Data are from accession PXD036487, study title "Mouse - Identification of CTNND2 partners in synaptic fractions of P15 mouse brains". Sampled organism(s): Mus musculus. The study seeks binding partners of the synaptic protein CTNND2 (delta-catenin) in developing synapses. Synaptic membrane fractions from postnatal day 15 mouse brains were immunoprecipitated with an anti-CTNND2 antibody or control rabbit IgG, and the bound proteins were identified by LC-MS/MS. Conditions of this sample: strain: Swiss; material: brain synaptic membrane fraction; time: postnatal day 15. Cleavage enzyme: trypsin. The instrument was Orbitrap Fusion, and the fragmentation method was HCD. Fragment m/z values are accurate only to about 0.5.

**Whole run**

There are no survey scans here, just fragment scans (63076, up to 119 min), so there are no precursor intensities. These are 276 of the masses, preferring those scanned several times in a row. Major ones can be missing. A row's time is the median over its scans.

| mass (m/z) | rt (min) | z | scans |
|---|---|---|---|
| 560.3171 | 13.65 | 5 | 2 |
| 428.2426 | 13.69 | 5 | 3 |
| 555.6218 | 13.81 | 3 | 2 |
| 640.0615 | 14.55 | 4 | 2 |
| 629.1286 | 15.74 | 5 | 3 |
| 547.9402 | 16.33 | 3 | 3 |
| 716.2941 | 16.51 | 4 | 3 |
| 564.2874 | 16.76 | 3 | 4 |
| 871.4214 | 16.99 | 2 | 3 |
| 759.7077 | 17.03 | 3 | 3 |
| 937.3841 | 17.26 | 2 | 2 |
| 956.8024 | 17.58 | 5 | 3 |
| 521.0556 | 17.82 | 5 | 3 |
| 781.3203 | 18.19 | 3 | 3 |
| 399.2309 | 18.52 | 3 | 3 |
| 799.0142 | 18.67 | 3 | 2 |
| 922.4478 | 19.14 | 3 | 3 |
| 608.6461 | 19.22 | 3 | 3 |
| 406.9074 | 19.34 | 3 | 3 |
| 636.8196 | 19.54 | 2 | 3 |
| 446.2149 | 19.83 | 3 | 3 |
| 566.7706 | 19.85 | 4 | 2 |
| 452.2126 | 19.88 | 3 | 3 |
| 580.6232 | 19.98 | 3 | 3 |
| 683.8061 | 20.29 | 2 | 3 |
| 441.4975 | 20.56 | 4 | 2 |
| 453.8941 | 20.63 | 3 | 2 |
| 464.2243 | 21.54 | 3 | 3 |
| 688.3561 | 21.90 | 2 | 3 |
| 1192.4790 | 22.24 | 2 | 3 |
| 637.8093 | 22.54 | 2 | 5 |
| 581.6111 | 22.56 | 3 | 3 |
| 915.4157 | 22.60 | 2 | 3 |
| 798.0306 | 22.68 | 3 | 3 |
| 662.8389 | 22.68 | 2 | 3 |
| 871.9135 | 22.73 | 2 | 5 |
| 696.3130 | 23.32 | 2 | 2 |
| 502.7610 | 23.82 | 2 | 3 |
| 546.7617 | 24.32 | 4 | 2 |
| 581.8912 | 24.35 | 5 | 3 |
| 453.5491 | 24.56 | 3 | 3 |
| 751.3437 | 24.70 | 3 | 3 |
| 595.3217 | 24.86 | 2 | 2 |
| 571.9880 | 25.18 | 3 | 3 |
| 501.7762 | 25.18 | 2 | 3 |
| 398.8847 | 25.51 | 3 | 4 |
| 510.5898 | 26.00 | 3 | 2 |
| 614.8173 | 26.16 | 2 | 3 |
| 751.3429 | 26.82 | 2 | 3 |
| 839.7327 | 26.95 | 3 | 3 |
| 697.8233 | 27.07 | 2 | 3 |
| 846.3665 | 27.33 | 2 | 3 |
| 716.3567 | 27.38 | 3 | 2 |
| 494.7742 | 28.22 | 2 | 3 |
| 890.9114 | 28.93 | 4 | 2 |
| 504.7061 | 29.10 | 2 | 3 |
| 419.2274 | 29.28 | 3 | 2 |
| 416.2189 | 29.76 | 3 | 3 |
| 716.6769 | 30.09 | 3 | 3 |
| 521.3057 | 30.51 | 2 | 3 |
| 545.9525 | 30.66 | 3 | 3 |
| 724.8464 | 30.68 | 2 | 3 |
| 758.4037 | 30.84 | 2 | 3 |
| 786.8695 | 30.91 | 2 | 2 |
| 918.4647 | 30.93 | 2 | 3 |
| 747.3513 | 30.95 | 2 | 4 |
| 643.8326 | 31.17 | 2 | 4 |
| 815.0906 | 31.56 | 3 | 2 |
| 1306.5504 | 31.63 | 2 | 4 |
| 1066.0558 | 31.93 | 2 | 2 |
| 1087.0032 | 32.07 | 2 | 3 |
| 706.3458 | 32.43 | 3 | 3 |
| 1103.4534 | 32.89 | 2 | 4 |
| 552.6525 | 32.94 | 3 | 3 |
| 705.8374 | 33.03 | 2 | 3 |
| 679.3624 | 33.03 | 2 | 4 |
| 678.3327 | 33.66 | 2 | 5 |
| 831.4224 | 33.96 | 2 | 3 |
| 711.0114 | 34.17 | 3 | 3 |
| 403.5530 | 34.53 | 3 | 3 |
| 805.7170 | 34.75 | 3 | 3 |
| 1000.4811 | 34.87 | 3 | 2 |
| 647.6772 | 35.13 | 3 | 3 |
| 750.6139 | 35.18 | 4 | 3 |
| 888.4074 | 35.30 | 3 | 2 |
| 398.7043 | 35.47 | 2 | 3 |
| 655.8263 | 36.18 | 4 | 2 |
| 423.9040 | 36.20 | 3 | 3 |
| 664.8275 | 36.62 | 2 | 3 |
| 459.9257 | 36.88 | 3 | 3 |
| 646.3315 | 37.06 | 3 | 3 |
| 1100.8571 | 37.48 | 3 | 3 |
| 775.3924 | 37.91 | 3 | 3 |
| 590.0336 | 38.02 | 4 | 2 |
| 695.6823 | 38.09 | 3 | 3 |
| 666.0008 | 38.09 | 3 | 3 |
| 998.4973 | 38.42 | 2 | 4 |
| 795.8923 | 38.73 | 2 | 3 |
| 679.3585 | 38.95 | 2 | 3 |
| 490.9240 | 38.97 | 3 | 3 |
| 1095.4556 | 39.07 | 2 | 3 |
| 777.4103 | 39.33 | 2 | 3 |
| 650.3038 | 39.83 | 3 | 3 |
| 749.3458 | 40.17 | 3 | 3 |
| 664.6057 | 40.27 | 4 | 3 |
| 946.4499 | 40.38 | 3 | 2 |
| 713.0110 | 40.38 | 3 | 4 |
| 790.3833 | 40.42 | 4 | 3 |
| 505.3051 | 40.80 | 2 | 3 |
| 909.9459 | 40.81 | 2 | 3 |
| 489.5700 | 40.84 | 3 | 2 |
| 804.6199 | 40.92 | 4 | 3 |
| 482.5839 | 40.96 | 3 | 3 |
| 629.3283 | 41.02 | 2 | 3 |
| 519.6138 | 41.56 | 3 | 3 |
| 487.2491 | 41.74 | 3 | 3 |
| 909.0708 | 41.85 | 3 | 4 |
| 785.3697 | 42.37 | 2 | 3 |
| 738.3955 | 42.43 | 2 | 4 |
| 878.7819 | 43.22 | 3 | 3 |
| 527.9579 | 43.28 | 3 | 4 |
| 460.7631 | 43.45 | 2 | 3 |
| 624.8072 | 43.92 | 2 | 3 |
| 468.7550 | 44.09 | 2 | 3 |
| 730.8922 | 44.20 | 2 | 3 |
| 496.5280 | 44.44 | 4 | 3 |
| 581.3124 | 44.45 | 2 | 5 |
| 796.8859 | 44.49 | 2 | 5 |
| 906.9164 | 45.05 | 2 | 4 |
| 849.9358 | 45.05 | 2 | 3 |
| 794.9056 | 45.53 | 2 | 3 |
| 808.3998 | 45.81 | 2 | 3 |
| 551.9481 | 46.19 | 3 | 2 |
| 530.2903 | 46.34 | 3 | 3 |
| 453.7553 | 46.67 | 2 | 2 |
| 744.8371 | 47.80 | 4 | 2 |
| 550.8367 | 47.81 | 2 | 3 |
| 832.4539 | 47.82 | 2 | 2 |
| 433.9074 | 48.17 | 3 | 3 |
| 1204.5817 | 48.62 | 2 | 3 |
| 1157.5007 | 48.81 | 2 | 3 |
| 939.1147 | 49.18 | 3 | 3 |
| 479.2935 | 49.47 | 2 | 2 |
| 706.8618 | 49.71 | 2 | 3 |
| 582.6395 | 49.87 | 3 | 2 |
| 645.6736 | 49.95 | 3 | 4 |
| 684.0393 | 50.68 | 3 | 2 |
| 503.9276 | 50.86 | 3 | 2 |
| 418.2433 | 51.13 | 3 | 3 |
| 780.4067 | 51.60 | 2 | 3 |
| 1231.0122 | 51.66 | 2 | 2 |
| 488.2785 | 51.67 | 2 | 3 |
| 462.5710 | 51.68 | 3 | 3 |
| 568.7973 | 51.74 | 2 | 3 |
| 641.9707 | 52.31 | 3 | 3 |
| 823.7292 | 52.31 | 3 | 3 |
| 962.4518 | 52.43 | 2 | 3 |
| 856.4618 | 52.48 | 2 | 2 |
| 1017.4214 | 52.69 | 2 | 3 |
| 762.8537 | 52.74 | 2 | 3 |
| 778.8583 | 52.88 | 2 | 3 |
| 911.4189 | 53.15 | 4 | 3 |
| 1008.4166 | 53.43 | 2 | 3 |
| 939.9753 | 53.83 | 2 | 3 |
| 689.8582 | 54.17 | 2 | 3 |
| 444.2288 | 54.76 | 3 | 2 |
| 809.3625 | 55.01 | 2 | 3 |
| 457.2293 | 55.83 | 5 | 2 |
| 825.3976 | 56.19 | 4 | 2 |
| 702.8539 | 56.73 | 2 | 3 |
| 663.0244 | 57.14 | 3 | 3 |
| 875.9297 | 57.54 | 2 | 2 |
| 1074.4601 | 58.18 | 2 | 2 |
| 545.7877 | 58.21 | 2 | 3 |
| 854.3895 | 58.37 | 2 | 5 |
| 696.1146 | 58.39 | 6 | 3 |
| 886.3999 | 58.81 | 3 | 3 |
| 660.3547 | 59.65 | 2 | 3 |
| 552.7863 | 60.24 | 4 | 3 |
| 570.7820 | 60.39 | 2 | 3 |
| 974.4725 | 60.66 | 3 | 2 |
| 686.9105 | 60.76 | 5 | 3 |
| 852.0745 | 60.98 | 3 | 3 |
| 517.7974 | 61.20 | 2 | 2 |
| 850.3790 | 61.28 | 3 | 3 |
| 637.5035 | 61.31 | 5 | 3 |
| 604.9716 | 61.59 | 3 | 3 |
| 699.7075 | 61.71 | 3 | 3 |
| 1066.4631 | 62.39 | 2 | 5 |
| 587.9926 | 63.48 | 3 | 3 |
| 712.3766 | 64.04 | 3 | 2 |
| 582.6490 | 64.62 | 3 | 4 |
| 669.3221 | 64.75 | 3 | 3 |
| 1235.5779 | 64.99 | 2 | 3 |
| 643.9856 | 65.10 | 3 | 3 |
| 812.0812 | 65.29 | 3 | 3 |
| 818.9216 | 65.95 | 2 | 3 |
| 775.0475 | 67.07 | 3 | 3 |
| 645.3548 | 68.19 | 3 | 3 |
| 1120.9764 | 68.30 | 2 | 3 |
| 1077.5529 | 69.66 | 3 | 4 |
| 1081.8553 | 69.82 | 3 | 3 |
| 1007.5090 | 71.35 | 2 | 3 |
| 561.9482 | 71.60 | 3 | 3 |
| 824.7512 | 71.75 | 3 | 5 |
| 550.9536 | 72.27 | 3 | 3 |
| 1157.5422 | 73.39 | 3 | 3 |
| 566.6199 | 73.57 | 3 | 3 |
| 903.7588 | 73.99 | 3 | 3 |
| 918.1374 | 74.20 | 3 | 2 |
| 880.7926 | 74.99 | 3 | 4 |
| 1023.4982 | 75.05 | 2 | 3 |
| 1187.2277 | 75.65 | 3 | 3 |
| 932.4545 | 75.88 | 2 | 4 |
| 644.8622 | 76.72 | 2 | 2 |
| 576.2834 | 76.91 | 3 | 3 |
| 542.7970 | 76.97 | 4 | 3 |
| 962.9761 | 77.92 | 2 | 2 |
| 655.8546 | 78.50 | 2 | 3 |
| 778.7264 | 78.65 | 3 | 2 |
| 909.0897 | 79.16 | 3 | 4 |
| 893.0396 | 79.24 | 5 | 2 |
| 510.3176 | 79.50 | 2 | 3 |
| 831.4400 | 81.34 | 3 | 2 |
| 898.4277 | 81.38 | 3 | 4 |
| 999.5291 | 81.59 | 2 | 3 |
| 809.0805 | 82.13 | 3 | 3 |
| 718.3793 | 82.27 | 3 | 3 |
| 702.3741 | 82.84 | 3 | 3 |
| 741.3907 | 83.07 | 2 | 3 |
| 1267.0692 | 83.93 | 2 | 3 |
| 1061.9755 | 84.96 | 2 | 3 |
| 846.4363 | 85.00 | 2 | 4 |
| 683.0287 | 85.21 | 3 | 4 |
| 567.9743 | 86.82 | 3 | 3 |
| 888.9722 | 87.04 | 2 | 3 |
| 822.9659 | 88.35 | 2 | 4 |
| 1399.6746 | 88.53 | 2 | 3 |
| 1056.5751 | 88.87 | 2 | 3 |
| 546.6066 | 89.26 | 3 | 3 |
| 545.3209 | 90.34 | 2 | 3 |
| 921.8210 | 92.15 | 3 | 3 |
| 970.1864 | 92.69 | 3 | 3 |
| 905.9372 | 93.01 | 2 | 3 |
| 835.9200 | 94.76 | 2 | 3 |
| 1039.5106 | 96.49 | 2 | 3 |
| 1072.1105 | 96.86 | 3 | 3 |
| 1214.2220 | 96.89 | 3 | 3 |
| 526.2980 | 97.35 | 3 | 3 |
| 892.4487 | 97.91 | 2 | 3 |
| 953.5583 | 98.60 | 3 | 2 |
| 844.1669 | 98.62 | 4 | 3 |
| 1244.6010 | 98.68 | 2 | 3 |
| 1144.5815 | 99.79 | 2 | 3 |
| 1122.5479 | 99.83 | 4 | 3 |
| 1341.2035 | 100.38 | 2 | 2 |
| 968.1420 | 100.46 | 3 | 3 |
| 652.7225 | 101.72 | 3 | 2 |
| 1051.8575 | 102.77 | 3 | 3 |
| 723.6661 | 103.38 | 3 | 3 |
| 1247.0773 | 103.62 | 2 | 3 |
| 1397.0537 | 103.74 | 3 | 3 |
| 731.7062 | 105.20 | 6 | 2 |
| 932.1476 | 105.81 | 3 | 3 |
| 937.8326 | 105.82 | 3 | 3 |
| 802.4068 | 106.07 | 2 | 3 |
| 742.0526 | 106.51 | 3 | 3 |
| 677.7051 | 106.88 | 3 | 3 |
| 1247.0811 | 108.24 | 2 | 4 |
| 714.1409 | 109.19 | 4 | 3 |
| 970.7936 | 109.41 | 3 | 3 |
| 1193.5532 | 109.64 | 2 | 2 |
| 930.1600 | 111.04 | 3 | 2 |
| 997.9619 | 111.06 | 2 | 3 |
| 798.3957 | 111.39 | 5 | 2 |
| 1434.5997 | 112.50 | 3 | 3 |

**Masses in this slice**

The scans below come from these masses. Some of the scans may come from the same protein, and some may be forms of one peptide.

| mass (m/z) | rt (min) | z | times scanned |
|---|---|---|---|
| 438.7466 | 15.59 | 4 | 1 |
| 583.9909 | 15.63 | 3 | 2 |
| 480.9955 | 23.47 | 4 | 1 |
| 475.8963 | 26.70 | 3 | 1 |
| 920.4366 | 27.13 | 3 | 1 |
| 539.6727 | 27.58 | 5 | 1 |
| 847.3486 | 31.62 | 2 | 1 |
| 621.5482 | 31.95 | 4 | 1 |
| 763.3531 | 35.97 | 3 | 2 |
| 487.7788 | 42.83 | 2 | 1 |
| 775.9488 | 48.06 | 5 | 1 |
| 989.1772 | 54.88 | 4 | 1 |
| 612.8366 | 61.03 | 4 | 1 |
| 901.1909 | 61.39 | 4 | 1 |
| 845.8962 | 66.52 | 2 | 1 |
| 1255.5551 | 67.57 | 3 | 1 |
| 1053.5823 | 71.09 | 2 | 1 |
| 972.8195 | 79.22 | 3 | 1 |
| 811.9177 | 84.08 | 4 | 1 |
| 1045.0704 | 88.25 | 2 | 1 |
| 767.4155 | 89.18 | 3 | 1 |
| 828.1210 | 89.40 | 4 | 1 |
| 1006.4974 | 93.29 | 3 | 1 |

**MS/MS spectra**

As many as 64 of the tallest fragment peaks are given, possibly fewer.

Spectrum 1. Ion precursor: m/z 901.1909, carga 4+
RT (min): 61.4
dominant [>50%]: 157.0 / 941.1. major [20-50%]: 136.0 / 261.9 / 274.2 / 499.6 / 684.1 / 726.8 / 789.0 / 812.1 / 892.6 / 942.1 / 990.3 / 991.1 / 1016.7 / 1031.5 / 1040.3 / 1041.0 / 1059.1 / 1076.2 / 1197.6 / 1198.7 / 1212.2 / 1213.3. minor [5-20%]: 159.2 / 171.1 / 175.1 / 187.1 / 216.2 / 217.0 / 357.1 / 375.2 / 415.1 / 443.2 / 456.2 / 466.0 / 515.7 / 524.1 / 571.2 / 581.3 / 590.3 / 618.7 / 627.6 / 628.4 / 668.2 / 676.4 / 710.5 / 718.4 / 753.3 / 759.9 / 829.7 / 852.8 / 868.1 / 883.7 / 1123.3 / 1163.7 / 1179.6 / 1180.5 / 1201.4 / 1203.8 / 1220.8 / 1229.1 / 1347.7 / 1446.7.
Fragment assignments:
136.0 imm Y
261.9 y2
375.2 y3
590.3 b12^2
668.2 b7
676.4 y6
726.8 b15^2
812.1 b17^2
892.6 y16^2
941.1 y17^2
1040.3 y19^2
1179.6 b12
1197.6 y11
1198.7 y11 iso1
1212.2 y23^2
Proposed sequence: RPGASQAGCTSYGDTAVVPSEEKLPSSYSSLTLDK
Probability: 90%
Other candidates: none
Protein: Rho GTPase-activating protein 32 (Arhgap32, Q811P8)

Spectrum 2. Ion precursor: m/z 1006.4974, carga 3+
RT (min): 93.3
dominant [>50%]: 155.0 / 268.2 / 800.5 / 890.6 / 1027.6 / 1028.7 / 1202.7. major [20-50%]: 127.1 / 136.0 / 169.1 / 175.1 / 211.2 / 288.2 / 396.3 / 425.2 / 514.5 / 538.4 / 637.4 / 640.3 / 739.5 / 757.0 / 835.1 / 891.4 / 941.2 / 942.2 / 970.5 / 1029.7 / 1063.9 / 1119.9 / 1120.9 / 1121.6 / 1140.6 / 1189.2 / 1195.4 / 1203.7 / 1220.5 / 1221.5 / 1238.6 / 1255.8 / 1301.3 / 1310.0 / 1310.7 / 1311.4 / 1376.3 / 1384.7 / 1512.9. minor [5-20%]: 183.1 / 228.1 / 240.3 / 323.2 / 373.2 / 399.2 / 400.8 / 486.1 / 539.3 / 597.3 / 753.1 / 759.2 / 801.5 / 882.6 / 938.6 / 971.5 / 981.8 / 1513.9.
Fragment assignments:
127.1 a2
136.0 imm Y
155.0 b2
175.1 y1
268.2 b3
288.2 y2
399.2 b4
400.8 y6^2
425.2 y3
486.1 b5 or y8^2
514.5 y9^2
538.4 y4
539.3 y4 iso1
597.3 b6-NH3
637.4 y5
757.0 y13^2
800.5 y6
801.5 y6 iso1
890.6 y16^2
941.2 y17^2
970.5 y8
1027.6 y9
1028.7 y9 iso1
1063.9 y19^2
1140.6 y10
1202.7 y21^2
1220.5 b11-H2O
1238.6 b11
1255.8 y11
1301.3 y23-H2O^2
1310.0 y23^2
1384.7 y12
1512.9 y13
1513.9 y13 iso1
Proposed sequence: GPIMSQYDNMTPAVQEDLGGIYVIHLR
Probability: 99%
Other candidates: none
Protein: Rho GTPase-activating protein 32 (Arhgap32, Q811P8)

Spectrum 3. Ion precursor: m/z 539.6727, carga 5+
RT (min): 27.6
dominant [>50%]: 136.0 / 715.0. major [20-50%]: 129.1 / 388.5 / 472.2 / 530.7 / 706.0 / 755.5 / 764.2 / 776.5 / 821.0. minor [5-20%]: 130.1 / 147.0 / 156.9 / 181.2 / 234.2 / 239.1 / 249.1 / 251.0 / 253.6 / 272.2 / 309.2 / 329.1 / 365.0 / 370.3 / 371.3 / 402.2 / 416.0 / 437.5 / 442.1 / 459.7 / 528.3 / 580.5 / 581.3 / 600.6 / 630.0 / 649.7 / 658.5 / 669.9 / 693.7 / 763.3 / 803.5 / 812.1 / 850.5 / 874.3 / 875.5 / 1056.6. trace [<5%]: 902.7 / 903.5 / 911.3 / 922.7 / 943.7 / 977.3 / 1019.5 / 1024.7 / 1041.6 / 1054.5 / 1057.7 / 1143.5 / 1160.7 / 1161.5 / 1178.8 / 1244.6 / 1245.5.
Fragment assignments:
129.1 y1-H2O
136.0 imm Y
147.0 y1
234.2 y2
251.0 b2
309.2 b5^2
371.3 y3
472.2 y4
706.0 b12-H2O^2
715.0 b12^2
755.5 b13-H2O^2
763.3 y6
821.0 b14^2
874.3 y7-NH3
902.7 b15^2
1054.5 y8
1244.6 b10
1245.5 b10 iso1
Proposed sequence: LHHTQNLERDPSVLYQYQTHSK
Probability: 99%
Other candidates: none
Protein: Rho GTPase-activating protein 32 (Arhgap32, Q811P8)

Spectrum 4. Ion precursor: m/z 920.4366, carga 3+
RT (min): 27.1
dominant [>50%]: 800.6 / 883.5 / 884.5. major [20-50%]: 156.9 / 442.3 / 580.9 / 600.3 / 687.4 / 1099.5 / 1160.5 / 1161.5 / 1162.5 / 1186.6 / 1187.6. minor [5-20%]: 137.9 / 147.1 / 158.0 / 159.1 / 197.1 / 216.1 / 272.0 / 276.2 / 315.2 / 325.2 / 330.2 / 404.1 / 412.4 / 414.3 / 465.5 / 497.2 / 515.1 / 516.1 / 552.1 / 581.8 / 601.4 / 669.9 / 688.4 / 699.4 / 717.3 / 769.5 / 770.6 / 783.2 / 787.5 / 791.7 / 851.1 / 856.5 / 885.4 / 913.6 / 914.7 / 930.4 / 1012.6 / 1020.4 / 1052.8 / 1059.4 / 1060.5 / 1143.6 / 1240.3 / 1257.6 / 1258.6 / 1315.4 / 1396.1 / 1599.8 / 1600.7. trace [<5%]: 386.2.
Fragment assignments:
147.1 y1
216.1 a2
276.2 y2
386.2 y3-H2O
404.1 y3
442.3 y8^2
497.2 b5-H2O
515.1 b5
580.9 b12^2
600.3 y5
601.4 y5 iso1
687.4 y6
688.4 y6 iso1
769.5 y7-NH3
787.5 b17^2
800.6 y16^2
851.1 y17^2
883.5 y8
884.5 y8 iso1
1012.6 y9
1059.4 b11
1099.5 y10
1143.6 b12-NH3
1160.5 b12
1161.5 b12 iso1
1186.6 y11
1187.6 y11 iso1
1257.6 y12
1599.8 y16
1600.7 y16 iso1
Proposed sequence: KDAEAGGSQSQTPGSTASSEPVSPVQEK
Probability: 99%
Other candidates: none
Protein: Rho GTPase-activating protein 32 (Arhgap32, Q811P8)

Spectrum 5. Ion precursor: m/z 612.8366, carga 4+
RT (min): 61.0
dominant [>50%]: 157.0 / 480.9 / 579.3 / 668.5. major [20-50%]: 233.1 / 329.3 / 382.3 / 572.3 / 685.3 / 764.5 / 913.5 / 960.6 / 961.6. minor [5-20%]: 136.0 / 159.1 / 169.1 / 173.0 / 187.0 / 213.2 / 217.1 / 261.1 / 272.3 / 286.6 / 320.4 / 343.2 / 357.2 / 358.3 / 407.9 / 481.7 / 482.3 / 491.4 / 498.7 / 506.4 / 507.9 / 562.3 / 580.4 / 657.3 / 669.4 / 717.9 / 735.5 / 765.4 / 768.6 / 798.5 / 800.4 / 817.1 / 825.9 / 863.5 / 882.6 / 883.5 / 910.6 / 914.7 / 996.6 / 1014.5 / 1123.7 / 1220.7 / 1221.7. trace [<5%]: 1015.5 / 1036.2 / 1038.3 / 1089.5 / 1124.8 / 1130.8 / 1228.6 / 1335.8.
Fragment assignments:
136.0 imm Y
157.0 y1-H2O
159.1 a2
169.1 b2-H2O
187.0 b2
272.3 y2
286.6 b5^2
343.2 b3 or b6^2
407.9 y11^3
480.9 y9^2
482.3 y4
507.9 b9^2
562.3 y5-NH3 or y10^2
572.3 b5
579.3 y5
580.4 y5 iso1
668.5 y12^2
685.3 b6
717.9 y13^2
764.5 y7
765.4 y7 iso1
768.6 y14^2
798.5 b7
817.1 y15-H2O^2
825.9 y15^2
863.5 y8
882.6 y16^2
913.5 b8
914.7 b8 iso1
960.6 y9
961.6 y9 iso1
996.6 b9-H2O
1014.5 b9
1015.5 b9 iso1
1089.5 b20^2
1123.7 y10
1124.8 y10 iso1
1220.7 y11
1221.7 y11 iso1
1228.6 b11
1335.8 y12
Proposed sequence: GERQTIIDTVDPYPVGKPPLPR
Probability: 99%
Other candidates: none
Protein: Rap guanine nucleotide exchange factor 2 (Rapgef2, A0A0A6YWG7)

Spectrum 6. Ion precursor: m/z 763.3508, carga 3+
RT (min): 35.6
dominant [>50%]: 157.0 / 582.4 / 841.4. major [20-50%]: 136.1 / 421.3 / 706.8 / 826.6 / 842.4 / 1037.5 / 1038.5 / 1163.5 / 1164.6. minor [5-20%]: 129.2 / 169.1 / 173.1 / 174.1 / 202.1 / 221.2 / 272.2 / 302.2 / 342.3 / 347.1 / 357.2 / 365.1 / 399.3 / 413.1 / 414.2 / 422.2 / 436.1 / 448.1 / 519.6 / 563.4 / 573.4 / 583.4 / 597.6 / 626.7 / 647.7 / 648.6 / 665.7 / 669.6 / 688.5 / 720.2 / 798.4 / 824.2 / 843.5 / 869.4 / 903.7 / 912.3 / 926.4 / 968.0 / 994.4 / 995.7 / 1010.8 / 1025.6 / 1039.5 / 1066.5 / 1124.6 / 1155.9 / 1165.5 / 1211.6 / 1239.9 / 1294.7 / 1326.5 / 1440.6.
Fragment assignments:
136.1 imm Y
157.0 y1-H2O
436.1 y4
448.1 b11^2
563.4 b13^2
573.4 y5
582.4 y10^2
647.7 y11^2
688.5 y12-H2O^2
706.8 y21^3
798.4 b10
903.7 y17^2
994.4 b12
1010.8 y20^2
1066.5 y9
1163.5 y10
1164.6 y10 iso1
1294.7 y11
Proposed sequence: IGPSGANSGGPVMPSDYQHSSSR
Probability: 90%
Other candidates: none
Protein: Cyclin-dependent kinase 19 (Cdk19, Q8BWD8)

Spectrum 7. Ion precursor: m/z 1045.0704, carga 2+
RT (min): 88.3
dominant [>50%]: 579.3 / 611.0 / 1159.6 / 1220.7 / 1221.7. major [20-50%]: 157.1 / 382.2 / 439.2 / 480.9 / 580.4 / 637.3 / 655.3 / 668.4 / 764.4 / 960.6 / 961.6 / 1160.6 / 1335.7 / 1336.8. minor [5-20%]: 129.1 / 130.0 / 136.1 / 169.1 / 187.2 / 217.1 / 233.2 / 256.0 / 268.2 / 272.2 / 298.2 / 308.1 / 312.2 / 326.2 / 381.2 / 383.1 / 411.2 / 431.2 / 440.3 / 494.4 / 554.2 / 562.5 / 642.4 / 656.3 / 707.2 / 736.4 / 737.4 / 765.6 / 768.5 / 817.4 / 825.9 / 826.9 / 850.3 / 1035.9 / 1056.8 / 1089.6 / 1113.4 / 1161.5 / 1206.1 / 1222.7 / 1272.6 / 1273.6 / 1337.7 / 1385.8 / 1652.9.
Compared with scan 5, this peptide measures about 359.19 Da lighter. The peaks in common include that scan's y7, y9, y9^2, y11, y12, y12^2, y14^2 and y15^2. Shifted by that mass: scan 5's b6 to 326.2 (b3 here), b7 to 439.2 (b4 here), b8 to 554.2 (b5 here), b9 to 655.3 (b6 here).
Fragment assignments:
136.1 imm Y
157.1 y1-H2O
272.2 y2
298.2 a3
308.1 b3-H2O
326.2 b3
411.2 a4
439.2 b4
440.3 b4 iso1
480.9 y9^2
554.2 b5
562.5 y10^2
579.3 y5
580.4 y5 iso1
611.0 y11^2
637.3 b6-H2O
655.3 b6
656.3 b6 iso1
668.4 y12^2
736.4 b7-H2O
764.4 y7
765.6 y7 iso1
768.5 y14^2
825.9 y15^2
960.6 y9
961.6 y9 iso1
1035.9 prec-H2O^2
1220.7 y11
1221.7 y11 iso1
1335.7 y12
1336.8 y12 iso1
Proposed sequence: (pyro)-QTIIDTVDPYPVGKPPLPR
Probability: 99%
Other candidates: none
Protein: Rap guanine nucleotide exchange factor 2 (Rapgef2, A0A0A6YWG7)

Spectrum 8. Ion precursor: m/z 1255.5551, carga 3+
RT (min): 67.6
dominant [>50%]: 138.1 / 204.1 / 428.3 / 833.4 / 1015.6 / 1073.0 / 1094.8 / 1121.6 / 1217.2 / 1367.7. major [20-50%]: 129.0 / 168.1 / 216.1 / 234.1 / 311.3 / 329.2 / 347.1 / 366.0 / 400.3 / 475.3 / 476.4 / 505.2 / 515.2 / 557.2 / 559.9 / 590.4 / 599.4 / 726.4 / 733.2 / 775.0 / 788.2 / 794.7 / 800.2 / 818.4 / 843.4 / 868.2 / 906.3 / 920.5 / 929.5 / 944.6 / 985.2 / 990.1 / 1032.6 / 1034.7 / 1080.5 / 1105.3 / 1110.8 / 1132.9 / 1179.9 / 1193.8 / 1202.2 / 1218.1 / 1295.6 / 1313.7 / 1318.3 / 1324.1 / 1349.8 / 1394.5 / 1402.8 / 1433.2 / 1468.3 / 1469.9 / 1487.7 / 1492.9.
Fragment assignments:
216.1 b2
234.1 y2
329.2 b3
400.3 a4
428.3 b4
475.3 y4
590.4 y5
833.4 y7
920.5 y8
1015.6 b10-NH3
1032.6 b10
1034.7 b20^2 or y9
1094.8 y21^2
1121.6 y10
1295.6 y12
1318.3 y26-H3PO4^2
1402.8 y27^2
1468.3 y28^2
1469.9 y14
Proposed sequence: QSLVPAHPMAPPS(ph)PSTTSSNNNSSSSSNSGWDQLSK
Probability: 20%
Other candidates: QSLVPAHPMAPPSPSTTSS(ph)NNNSSSSSNSGWDQLSK (prob. 15%); QSLVPAHPMAPPSPS(ph)TTSSNNNSSSSSNSGWDQLSK (prob. 10%); QSLVPAHPMAPPSPSTTS(ph)SNNNSSSSSNSGWDQLSK (prob. 10%)
These differ only in where the modification sits.
Protein: RNA-binding motif, single-stranded-interacting protein 1 (Rbms1, Q91W59), if the peptide is right

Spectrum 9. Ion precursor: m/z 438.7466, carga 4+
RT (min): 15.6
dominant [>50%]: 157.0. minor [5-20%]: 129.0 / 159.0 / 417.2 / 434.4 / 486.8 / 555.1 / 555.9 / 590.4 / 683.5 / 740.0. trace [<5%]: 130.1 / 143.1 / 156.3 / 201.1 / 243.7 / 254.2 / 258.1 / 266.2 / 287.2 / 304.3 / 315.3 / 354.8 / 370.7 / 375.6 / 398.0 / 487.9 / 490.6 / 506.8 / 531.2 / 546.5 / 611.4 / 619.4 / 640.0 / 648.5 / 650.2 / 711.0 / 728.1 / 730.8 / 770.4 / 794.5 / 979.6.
Fragment assignments:
129.0 y1-H2O
159.0 b2
201.1 y2-NH3
315.3 y3
490.6 y9^2
555.1 y10^2
590.4 y11^2 or y5-H2O
640.0 y12^2
683.5 y13^2
740.0 y14^2
979.6 y9
Proposed sequence: TGLLSVAEGKEGRHPAK selected as M+2
Probability: 99%
Other candidates: none
Protein: Rho GTPase-activating protein 32 (Arhgap32, Q811P8)

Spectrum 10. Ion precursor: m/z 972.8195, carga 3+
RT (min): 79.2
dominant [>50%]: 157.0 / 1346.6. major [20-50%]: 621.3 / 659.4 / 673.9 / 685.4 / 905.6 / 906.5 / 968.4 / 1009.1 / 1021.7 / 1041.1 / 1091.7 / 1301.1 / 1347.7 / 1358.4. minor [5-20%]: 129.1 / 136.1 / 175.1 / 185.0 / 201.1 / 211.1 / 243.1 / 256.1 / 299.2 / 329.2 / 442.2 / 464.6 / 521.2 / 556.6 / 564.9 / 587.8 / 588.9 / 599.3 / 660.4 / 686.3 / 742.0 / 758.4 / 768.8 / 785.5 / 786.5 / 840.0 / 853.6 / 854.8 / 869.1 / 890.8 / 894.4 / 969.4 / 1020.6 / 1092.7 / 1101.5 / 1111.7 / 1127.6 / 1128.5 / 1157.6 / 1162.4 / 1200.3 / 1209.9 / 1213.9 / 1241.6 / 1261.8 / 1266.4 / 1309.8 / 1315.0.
Fragment assignments:
157.0 y1-H2O
175.1 y1
201.1 b2
564.9 b11^2
621.3 b12^2
659.4 y6
673.9 y13^2
758.4 y7
785.5 b15^2
894.4 y17^2
905.6 y8
1020.6 y9
1091.7 y10
1092.7 y10 iso1
1101.5 y21^2
1128.5 b11
1200.3 b24^2 or y23-H2O^2
1241.6 b12
1266.4 y24^2
1309.8 y25^2
1346.6 y13
1347.7 y13 iso1
1358.4 y26^2
Proposed sequence: AEPSNSEASRVLAEQPSAADFVAATLQR selected as M+1
Probability: 98%
Other candidates: none
Protein: Rho GTPase-activating protein 32 (Arhgap32, Q811P8)

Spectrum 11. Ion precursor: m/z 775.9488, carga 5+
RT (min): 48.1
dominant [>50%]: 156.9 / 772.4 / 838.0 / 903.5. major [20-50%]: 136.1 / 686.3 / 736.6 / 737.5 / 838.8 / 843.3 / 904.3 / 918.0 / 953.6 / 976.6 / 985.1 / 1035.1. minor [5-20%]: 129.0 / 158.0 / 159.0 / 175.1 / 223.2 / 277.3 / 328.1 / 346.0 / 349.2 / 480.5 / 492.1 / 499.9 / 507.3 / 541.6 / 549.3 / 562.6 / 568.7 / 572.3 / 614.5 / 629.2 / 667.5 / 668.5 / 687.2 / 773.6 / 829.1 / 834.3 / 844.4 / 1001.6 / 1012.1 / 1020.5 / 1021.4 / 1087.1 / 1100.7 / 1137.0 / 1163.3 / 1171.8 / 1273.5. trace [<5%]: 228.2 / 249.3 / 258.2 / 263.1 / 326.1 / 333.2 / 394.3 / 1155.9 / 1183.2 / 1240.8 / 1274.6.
Fragment assignments:
136.1 imm Y
156.9 y1-H2O
175.1 y1
328.1 b3-H2O
333.2 y3
346.0 b3
394.3 b8^2
507.3 b10^2
549.3 y5
686.3 y13^2
838.0 y16^2
903.5 y17^2
918.0 b18^2
953.6 b19^2
976.6 y9 or y18-NH3^2
985.1 y18^2
1020.5 y19^2
1035.1 b20^2
1100.7 b21^2
1137.0 y21^2
Proposed sequence: AHHPLSGSPEENSSTATMAYMMATPARAEPSNSEASR selected as M+2
Probability: 75%
Other candidates: AHHPLSGSPEEN(deam)SSTATMAYMMATPARAEPSNSEASR selected as M+1 (prob. 20%)
The 1 Da shift has two readings: isotope or deamidation.
Protein: Rho GTPase-activating protein 32 (Arhgap32, Q811P8)

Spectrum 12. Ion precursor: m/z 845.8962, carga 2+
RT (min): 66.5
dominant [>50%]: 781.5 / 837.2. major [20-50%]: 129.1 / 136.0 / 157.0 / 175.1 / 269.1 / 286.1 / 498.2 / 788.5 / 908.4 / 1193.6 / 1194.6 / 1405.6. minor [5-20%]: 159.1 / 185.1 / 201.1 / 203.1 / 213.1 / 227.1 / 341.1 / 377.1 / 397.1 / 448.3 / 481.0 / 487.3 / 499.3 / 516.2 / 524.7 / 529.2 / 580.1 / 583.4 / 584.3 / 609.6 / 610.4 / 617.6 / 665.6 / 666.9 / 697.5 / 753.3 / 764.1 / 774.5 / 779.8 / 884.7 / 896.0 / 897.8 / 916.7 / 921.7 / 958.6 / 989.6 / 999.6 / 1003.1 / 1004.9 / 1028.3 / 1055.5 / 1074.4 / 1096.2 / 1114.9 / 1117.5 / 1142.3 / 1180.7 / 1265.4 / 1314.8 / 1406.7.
Fragment assignments:
157.0 y1-H2O
159.1 imm W
175.1 y1
269.1 b2-NH3
286.1 b2
377.1 y3
448.3 y4
498.2 b4
499.3 b4 iso1
781.5 y13^2
837.2 prec-H2O^2
1193.6 y10
1194.6 y10 iso1
1405.6 y12
1406.7 y12 iso1
Proposed sequence: ERPDWEETLSAMAR
Probability: 90%
Other candidates: none
Protein: Rho GTPase-activating protein 32 (Arhgap32, Q811P8)

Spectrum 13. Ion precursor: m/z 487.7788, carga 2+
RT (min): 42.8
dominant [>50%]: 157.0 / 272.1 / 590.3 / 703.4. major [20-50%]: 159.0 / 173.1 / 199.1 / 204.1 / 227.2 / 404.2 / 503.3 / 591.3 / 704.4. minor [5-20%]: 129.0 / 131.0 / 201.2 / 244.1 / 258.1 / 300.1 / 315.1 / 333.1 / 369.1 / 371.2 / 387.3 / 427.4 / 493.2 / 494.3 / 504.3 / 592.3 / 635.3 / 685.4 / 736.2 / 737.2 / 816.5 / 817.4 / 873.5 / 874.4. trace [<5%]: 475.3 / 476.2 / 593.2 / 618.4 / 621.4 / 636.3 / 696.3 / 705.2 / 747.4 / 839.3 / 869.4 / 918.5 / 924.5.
Fragment assignments:
129.0 y1-H2O
131.0 a2
159.0 b2
204.1 y2
244.1 a3
272.1 b3
315.1 y3-H2O
333.1 y3
404.2 y4
503.3 y5
504.3 y5 iso1
590.3 y6
591.3 y6 iso1
685.4 y7-H2O
703.4 y7
704.4 y7 iso1
816.5 y8
817.4 y8 iso1
873.5 y9
874.4 y9 iso1
Proposed sequence: TGLLSVAEGK
Probability: 99%
Other candidates: none
Protein: Rho GTPase-activating protein 32 (Arhgap32, Q811P8)

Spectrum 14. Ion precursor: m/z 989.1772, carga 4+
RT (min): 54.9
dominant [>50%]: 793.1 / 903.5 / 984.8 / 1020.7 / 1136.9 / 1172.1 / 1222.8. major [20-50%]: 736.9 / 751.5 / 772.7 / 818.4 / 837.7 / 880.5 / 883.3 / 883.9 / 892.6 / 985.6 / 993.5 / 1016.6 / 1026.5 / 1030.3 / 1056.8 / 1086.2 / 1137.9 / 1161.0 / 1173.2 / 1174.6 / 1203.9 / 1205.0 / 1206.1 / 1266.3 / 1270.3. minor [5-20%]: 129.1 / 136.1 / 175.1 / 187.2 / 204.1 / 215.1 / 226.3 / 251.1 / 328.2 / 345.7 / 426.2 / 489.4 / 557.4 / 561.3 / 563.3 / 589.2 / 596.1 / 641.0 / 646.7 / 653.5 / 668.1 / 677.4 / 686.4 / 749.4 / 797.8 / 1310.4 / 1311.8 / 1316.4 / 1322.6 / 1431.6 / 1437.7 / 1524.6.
Fragment assignments: none made
Proposed sequence: unidentified

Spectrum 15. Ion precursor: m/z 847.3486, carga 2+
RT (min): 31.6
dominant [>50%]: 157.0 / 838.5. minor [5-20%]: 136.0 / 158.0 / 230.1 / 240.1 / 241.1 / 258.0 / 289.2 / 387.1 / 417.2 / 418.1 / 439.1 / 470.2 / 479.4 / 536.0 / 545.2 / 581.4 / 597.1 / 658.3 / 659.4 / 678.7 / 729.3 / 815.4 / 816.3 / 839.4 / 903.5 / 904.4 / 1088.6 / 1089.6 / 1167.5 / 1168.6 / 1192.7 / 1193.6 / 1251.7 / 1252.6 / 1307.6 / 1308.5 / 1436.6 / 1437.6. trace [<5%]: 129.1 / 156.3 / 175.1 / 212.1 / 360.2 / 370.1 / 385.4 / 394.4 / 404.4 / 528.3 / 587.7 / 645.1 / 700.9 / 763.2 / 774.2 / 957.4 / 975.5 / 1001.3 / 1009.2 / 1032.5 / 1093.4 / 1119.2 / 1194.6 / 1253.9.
Fragment assignments: none made
Proposed sequence: unknown

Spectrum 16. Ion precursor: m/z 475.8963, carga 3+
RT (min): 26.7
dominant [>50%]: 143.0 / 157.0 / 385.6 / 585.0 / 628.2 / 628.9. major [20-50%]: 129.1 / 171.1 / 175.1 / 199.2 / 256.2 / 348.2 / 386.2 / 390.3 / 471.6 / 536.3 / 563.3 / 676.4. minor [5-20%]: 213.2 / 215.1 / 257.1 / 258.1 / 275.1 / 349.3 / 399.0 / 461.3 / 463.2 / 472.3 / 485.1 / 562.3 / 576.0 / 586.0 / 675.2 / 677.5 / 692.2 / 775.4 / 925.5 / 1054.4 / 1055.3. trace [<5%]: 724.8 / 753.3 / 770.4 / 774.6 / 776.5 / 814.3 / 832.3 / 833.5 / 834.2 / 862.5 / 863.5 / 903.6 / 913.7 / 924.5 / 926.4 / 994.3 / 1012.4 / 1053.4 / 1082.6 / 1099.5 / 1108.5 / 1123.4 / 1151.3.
Fragment assignments:
143.0 a2
157.0 y1-H2O
171.1 b2
175.1 y1
385.6 y5^2
390.3 y9^3
471.6 b9^2 or y7^2
485.1 y3
536.3 y8^2
576.0 y9-H2O^2
585.0 y9^2
628.2 y10^2
753.3 y5-NH3
770.4 y5
925.5 y7-NH3
926.4 y7-NH3 iso1
1053.4 y8-H2O
1054.4 y8-NH3
1055.3 y8-NH3 iso1
Proposed sequence: AVSPEGDERFYR
Probability: 99%
Other candidates: none
Protein: Rho GTPase-activating protein 32 (Arhgap32, Q811P8)

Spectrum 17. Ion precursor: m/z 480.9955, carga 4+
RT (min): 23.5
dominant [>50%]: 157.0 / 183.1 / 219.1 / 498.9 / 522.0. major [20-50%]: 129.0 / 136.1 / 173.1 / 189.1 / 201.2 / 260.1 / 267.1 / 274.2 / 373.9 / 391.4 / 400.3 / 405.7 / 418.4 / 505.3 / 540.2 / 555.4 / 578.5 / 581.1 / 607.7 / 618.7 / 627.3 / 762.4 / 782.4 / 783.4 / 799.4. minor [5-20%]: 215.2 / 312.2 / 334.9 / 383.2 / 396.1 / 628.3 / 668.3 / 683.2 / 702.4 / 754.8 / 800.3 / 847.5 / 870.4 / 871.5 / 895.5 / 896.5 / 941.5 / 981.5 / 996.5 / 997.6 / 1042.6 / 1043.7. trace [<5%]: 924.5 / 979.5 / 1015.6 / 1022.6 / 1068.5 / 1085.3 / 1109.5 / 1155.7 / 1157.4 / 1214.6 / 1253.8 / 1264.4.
Fragment assignments:
136.1 imm Y
157.0 y1-H2O
267.1 a2
274.2 y2
334.9 y5^2 or b6^2
396.1 b3
498.9 y8^2
540.2 b5
555.4 y9^2
627.3 y11^2 or b12^2
668.3 y5 or b6
782.4 y6
895.5 y7
979.5 y8-NH3
996.5 y8
1109.5 y9
Proposed sequence: YMTSGQGSLTLNHKEVR
Probability: 99%
Other candidates: none
Protein: Rho GTPase-activating protein 32 (Arhgap32, Q811P8)

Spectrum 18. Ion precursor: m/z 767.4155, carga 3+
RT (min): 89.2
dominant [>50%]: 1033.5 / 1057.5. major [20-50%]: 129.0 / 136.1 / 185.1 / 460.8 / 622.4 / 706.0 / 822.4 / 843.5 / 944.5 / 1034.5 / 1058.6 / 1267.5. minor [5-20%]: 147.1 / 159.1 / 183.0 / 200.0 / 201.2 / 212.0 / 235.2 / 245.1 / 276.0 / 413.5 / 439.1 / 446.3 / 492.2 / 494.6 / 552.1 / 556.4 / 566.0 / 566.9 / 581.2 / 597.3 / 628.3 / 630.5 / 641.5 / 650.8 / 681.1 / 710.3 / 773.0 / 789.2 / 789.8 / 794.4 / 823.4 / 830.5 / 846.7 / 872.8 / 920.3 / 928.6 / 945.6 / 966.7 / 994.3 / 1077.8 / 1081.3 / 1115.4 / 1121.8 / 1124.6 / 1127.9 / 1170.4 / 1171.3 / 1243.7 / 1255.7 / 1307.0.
Fragment assignments:
129.0 y1-H2O
136.1 imm Y
147.1 y1
276.0 y2
439.1 y3
552.1 y4
566.0 b9^2
622.4 b10^2
822.4 b6
843.5 y6
944.5 y7
945.6 y7 iso1
1033.5 b8
1034.5 b8 iso1
1057.5 y8
1058.6 y8 iso1
1077.8 b17^2
1170.4 y9
1243.7 b10
1267.5 y10
Proposed sequence: LYFRELPNPLLTYQLYEK
Probability: 99%
Other candidates: none
Protein: Rho GTPase-activating protein 32 (Arhgap32, Q811P8)

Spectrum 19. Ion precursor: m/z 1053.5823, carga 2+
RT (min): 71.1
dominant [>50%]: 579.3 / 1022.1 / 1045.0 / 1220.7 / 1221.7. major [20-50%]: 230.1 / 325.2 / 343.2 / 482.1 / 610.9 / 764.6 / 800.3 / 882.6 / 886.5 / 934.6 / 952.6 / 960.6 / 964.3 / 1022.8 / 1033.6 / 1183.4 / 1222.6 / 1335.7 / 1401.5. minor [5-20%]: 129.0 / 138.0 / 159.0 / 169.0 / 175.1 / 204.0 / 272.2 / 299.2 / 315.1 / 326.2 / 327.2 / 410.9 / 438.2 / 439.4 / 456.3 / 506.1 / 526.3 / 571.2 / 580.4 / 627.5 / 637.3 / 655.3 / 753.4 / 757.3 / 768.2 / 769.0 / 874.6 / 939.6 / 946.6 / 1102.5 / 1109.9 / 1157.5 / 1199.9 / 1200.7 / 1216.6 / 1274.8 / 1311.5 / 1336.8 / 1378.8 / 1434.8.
Compared with scan 7, this peptide measures about 17.02 Da heavier. The peaks in common include that scan's y2, y5, y9, y11, y11^2 and y12. Moved by the same mass: that scan's b3 to 343.2, b4 to 456.3, b5 to 571.2.
Fragment assignments:
175.1 y1
230.1 b2
272.2 y2
315.1 a3
325.2 b3-H2O
343.2 b3
438.2 b4-H2O
439.4 b4-NH3
456.3 b4
571.2 b5
579.3 y5
580.4 y5 iso1
610.9 y11^2
655.3 b6-NH3
753.4 b7-H2O
764.6 y7 or b14^2
882.6 y16^2
886.5 b8
960.6 y9
1045.0 prec-H2O^2
1220.7 y11
1335.7 y12
1336.8 y12 iso1
1434.8 y13
Proposed sequence: QTIIDTVDPYPVGKPPLPR
Probability: 99%
Other candidates: none
Protein: Rap guanine nucleotide exchange factor 2 (Rapgef2, A0A0A6YWG7)

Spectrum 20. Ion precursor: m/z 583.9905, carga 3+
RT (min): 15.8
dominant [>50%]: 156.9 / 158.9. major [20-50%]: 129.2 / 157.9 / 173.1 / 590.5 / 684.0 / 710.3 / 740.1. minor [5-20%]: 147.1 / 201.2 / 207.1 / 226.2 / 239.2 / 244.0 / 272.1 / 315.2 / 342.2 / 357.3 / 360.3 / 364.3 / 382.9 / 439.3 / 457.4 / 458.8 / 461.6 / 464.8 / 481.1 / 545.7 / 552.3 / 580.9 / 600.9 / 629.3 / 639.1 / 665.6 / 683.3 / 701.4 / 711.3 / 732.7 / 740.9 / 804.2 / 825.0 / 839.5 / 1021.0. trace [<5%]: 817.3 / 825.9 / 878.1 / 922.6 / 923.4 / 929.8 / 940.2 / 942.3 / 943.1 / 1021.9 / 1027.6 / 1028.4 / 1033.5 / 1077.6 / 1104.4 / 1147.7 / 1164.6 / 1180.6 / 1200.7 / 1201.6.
Fragment assignments:
129.2 y1-H2O
147.1 y1
158.9 b2
201.2 y2-NH3
244.0 a3
272.1 b3
315.2 y3
357.3 a4
461.6 y8^2
590.5 y11^2
683.3 y13^2
740.1 y14^2
825.0 y16^2
922.6 y8
Proposed sequence: TGLLSVAEGKEGRHPAK
Probability: 99%
Other candidates: none
Protein: Rho GTPase-activating protein 32 (Arhgap32, Q811P8)

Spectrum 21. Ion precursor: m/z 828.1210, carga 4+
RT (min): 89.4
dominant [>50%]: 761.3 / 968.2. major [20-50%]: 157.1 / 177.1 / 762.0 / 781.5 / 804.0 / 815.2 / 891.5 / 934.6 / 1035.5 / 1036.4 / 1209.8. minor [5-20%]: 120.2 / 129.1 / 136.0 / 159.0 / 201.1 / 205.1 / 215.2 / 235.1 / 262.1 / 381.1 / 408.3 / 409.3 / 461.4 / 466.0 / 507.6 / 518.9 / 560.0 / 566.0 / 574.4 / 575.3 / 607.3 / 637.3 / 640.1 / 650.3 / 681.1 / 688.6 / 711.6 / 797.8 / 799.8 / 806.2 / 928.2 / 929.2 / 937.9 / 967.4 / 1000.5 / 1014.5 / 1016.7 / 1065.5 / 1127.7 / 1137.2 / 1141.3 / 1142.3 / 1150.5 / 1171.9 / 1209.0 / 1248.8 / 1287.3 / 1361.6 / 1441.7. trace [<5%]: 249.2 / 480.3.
Fragment assignments:
120.2 imm F
136.0 imm Y
157.1 y1-H2O
177.1 a2
205.1 b2
262.1 b3
381.1 a4
461.4 y8^2
480.3 a5
518.9 y9^2
575.3 y10^2
607.3 y5
637.3 b6
640.1 y11^2
761.3 y20^3
806.2 y14^2
891.5 y23^3
934.6 b17^2 or y24^3
1014.5 y18^2
1035.5 y27^3
1036.4 y9
1137.2 b20^2
1141.3 y20^2
1287.3 b23^2
1441.7 y12
Proposed sequence: GFGFVEFEDPRDADDAVYELDGKELCSER selected as M+1
Probability: 90%
Other candidates: none
Protein: Serine/arginine-rich splicing factor 5 (Srsf5, O35326)

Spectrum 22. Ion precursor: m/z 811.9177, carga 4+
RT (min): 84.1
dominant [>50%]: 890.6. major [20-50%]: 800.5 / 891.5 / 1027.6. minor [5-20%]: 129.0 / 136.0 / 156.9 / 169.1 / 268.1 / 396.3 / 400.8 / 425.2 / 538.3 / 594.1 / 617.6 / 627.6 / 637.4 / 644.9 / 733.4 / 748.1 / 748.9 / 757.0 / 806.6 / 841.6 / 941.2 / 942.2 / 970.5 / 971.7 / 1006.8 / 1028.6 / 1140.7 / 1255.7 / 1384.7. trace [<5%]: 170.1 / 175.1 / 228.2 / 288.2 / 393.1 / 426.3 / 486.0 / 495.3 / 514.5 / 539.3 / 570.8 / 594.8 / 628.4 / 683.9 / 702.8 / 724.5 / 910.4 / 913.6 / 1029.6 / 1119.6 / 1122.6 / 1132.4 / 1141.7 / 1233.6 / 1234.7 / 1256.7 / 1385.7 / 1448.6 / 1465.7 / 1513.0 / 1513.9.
Relative to scan 2, this peptide measures about 227.17 Da heavier. Shared peaks include scan 2's y8, y9, y10, y11, y12, y13^2, y16^2 and y17^2. Shifted by that mass: scan 2's b3 to 495.3 (b5 here), b11 to 1465.7 (b13 here).
Fragment assignments:
136.0 imm Y
175.1 y1
228.2 b2
268.1 b3-NH3
288.2 y2
400.8 y6^2
425.2 y3
426.3 y3 iso1
495.3 b5
538.3 y4
539.3 y4 iso1
570.8 y10^2
594.1 y16^3
637.4 y5
733.4 b13^2
748.1 y20^3 or y13-H2O^2
757.0 y13^2
800.5 y6
806.6 y14^2
841.6 b8 or y15^2
890.6 y16^2
913.6 y7
941.2 y17^2
970.5 y8
971.7 y8 iso1
1027.6 y9
1028.6 y9 iso1
1119.6 b10
1122.6 y10-H2O
1140.7 y10
1141.7 y10 iso1
1233.6 b11
1255.7 y11
1256.7 y11 iso1
1384.7 y12
1385.7 y12 iso1
1448.6 b13-NH3
1465.7 b13
Proposed sequence: VKGPIMSQYDNMTPAVQEDLGGIYVIHLR
Probability: 99%
Other candidates: none
Protein: Rho GTPase-activating protein 32 (Arhgap32, Q811P8)

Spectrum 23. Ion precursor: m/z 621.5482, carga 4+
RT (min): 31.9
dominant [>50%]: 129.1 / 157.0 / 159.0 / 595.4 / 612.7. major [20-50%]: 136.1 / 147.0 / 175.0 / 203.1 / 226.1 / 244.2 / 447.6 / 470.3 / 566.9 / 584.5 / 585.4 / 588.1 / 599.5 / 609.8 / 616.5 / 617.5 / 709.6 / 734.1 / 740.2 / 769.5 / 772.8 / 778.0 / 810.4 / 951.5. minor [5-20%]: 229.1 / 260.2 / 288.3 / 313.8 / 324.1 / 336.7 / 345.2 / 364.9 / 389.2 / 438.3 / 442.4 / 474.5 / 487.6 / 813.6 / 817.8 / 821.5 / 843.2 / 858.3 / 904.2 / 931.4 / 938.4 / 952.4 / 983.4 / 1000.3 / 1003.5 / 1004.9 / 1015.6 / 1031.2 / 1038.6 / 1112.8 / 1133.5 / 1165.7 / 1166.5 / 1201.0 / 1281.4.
Fragment assignments: none made
Proposed sequence: not identified

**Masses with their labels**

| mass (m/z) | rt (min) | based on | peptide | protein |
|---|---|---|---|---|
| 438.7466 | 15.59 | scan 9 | TGLLSVAEGKEGRHPAK selected as M+2 | Arhgap32 |
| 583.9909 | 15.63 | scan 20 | TGLLSVAEGKEGRHPAK | Arhgap32 |
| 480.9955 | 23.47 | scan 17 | YMTSGQGSLTLNHKEVR | Arhgap32 |
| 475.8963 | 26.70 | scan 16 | AVSPEGDERFYR | Arhgap32 |
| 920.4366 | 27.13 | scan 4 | KDAEAGGSQSQTPGSTASSEPVSPVQEK | Arhgap32 |
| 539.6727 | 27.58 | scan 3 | LHHTQNLERDPSVLYQYQTHSK | Arhgap32 |
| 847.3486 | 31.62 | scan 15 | unassigned | - |
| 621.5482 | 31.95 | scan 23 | unassigned | - |
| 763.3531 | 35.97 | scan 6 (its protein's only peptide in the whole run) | IGPSGANSGGPVMPSDYQHSSSR | Cdk19 (rests on one peptide) |
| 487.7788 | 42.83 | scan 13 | TGLLSVAEGK | Arhgap32 |
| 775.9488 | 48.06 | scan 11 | AHHPLSGSPEENSSTATMAYMMATPARAEPSNSEASR selected as M+2 (uncertain) | Arhgap32 |
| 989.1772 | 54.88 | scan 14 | unassigned | - |
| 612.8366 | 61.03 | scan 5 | GERQTIIDTVDPYPVGKPPLPR | Rapgef2 |
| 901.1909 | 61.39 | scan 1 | RPGASQAGCTSYGDTAVVPSEEKLPSSYSSLTLDK | Arhgap32 |
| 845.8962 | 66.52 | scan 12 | ERPDWEETLSAMAR | Arhgap32 |
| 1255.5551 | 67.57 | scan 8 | QSLVPAHPMAPPS(ph)PSTTSSNNNSSSSSNSGWDQLSK (only a guess) | Rbms1, if the peptide is right |
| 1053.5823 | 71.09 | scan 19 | QTIIDTVDPYPVGKPPLPR | Rapgef2 |
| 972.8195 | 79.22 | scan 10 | AEPSNSEASRVLAEQPSAADFVAATLQR selected as M+1 | Arhgap32 |
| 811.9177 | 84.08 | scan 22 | VKGPIMSQYDNMTPAVQEDLGGIYVIHLR | Arhgap32 |
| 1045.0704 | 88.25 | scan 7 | (pyro)-QTIIDTVDPYPVGKPPLPR | Rapgef2 |
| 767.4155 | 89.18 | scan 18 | LYFRELPNPLLTYQLYEK | Arhgap32 |
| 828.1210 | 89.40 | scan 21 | GFGFVEFEDPRDADDAVYELDGKELCSER selected as M+1 | Srsf5 |
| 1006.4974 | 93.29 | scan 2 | GPIMSQYDNMTPAVQEDLGGIYVIHLR | Arhgap32 |

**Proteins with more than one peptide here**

- Scans 1, 2, 3, 4, 9, 10, 11, 12, 13, 16, 17, 18, 20 and 22: 13 peptides of Rho GTPase-activating protein 32 (Arhgap32, Q811P8). These scans cover residues 64-77, 448-465, 834-861, 1063-1097, 1248-1302, 1768-1796, 1804-1832, 1929-1945 and 1993-2014 of its 2089 residues.
- Scans 5, 7 and 19: 2 peptides of Rap guanine nucleotide exchange factor 2 (Rapgef2, A0A0A6YWG7). These scans cover residues 137-158 of its 1644 residues.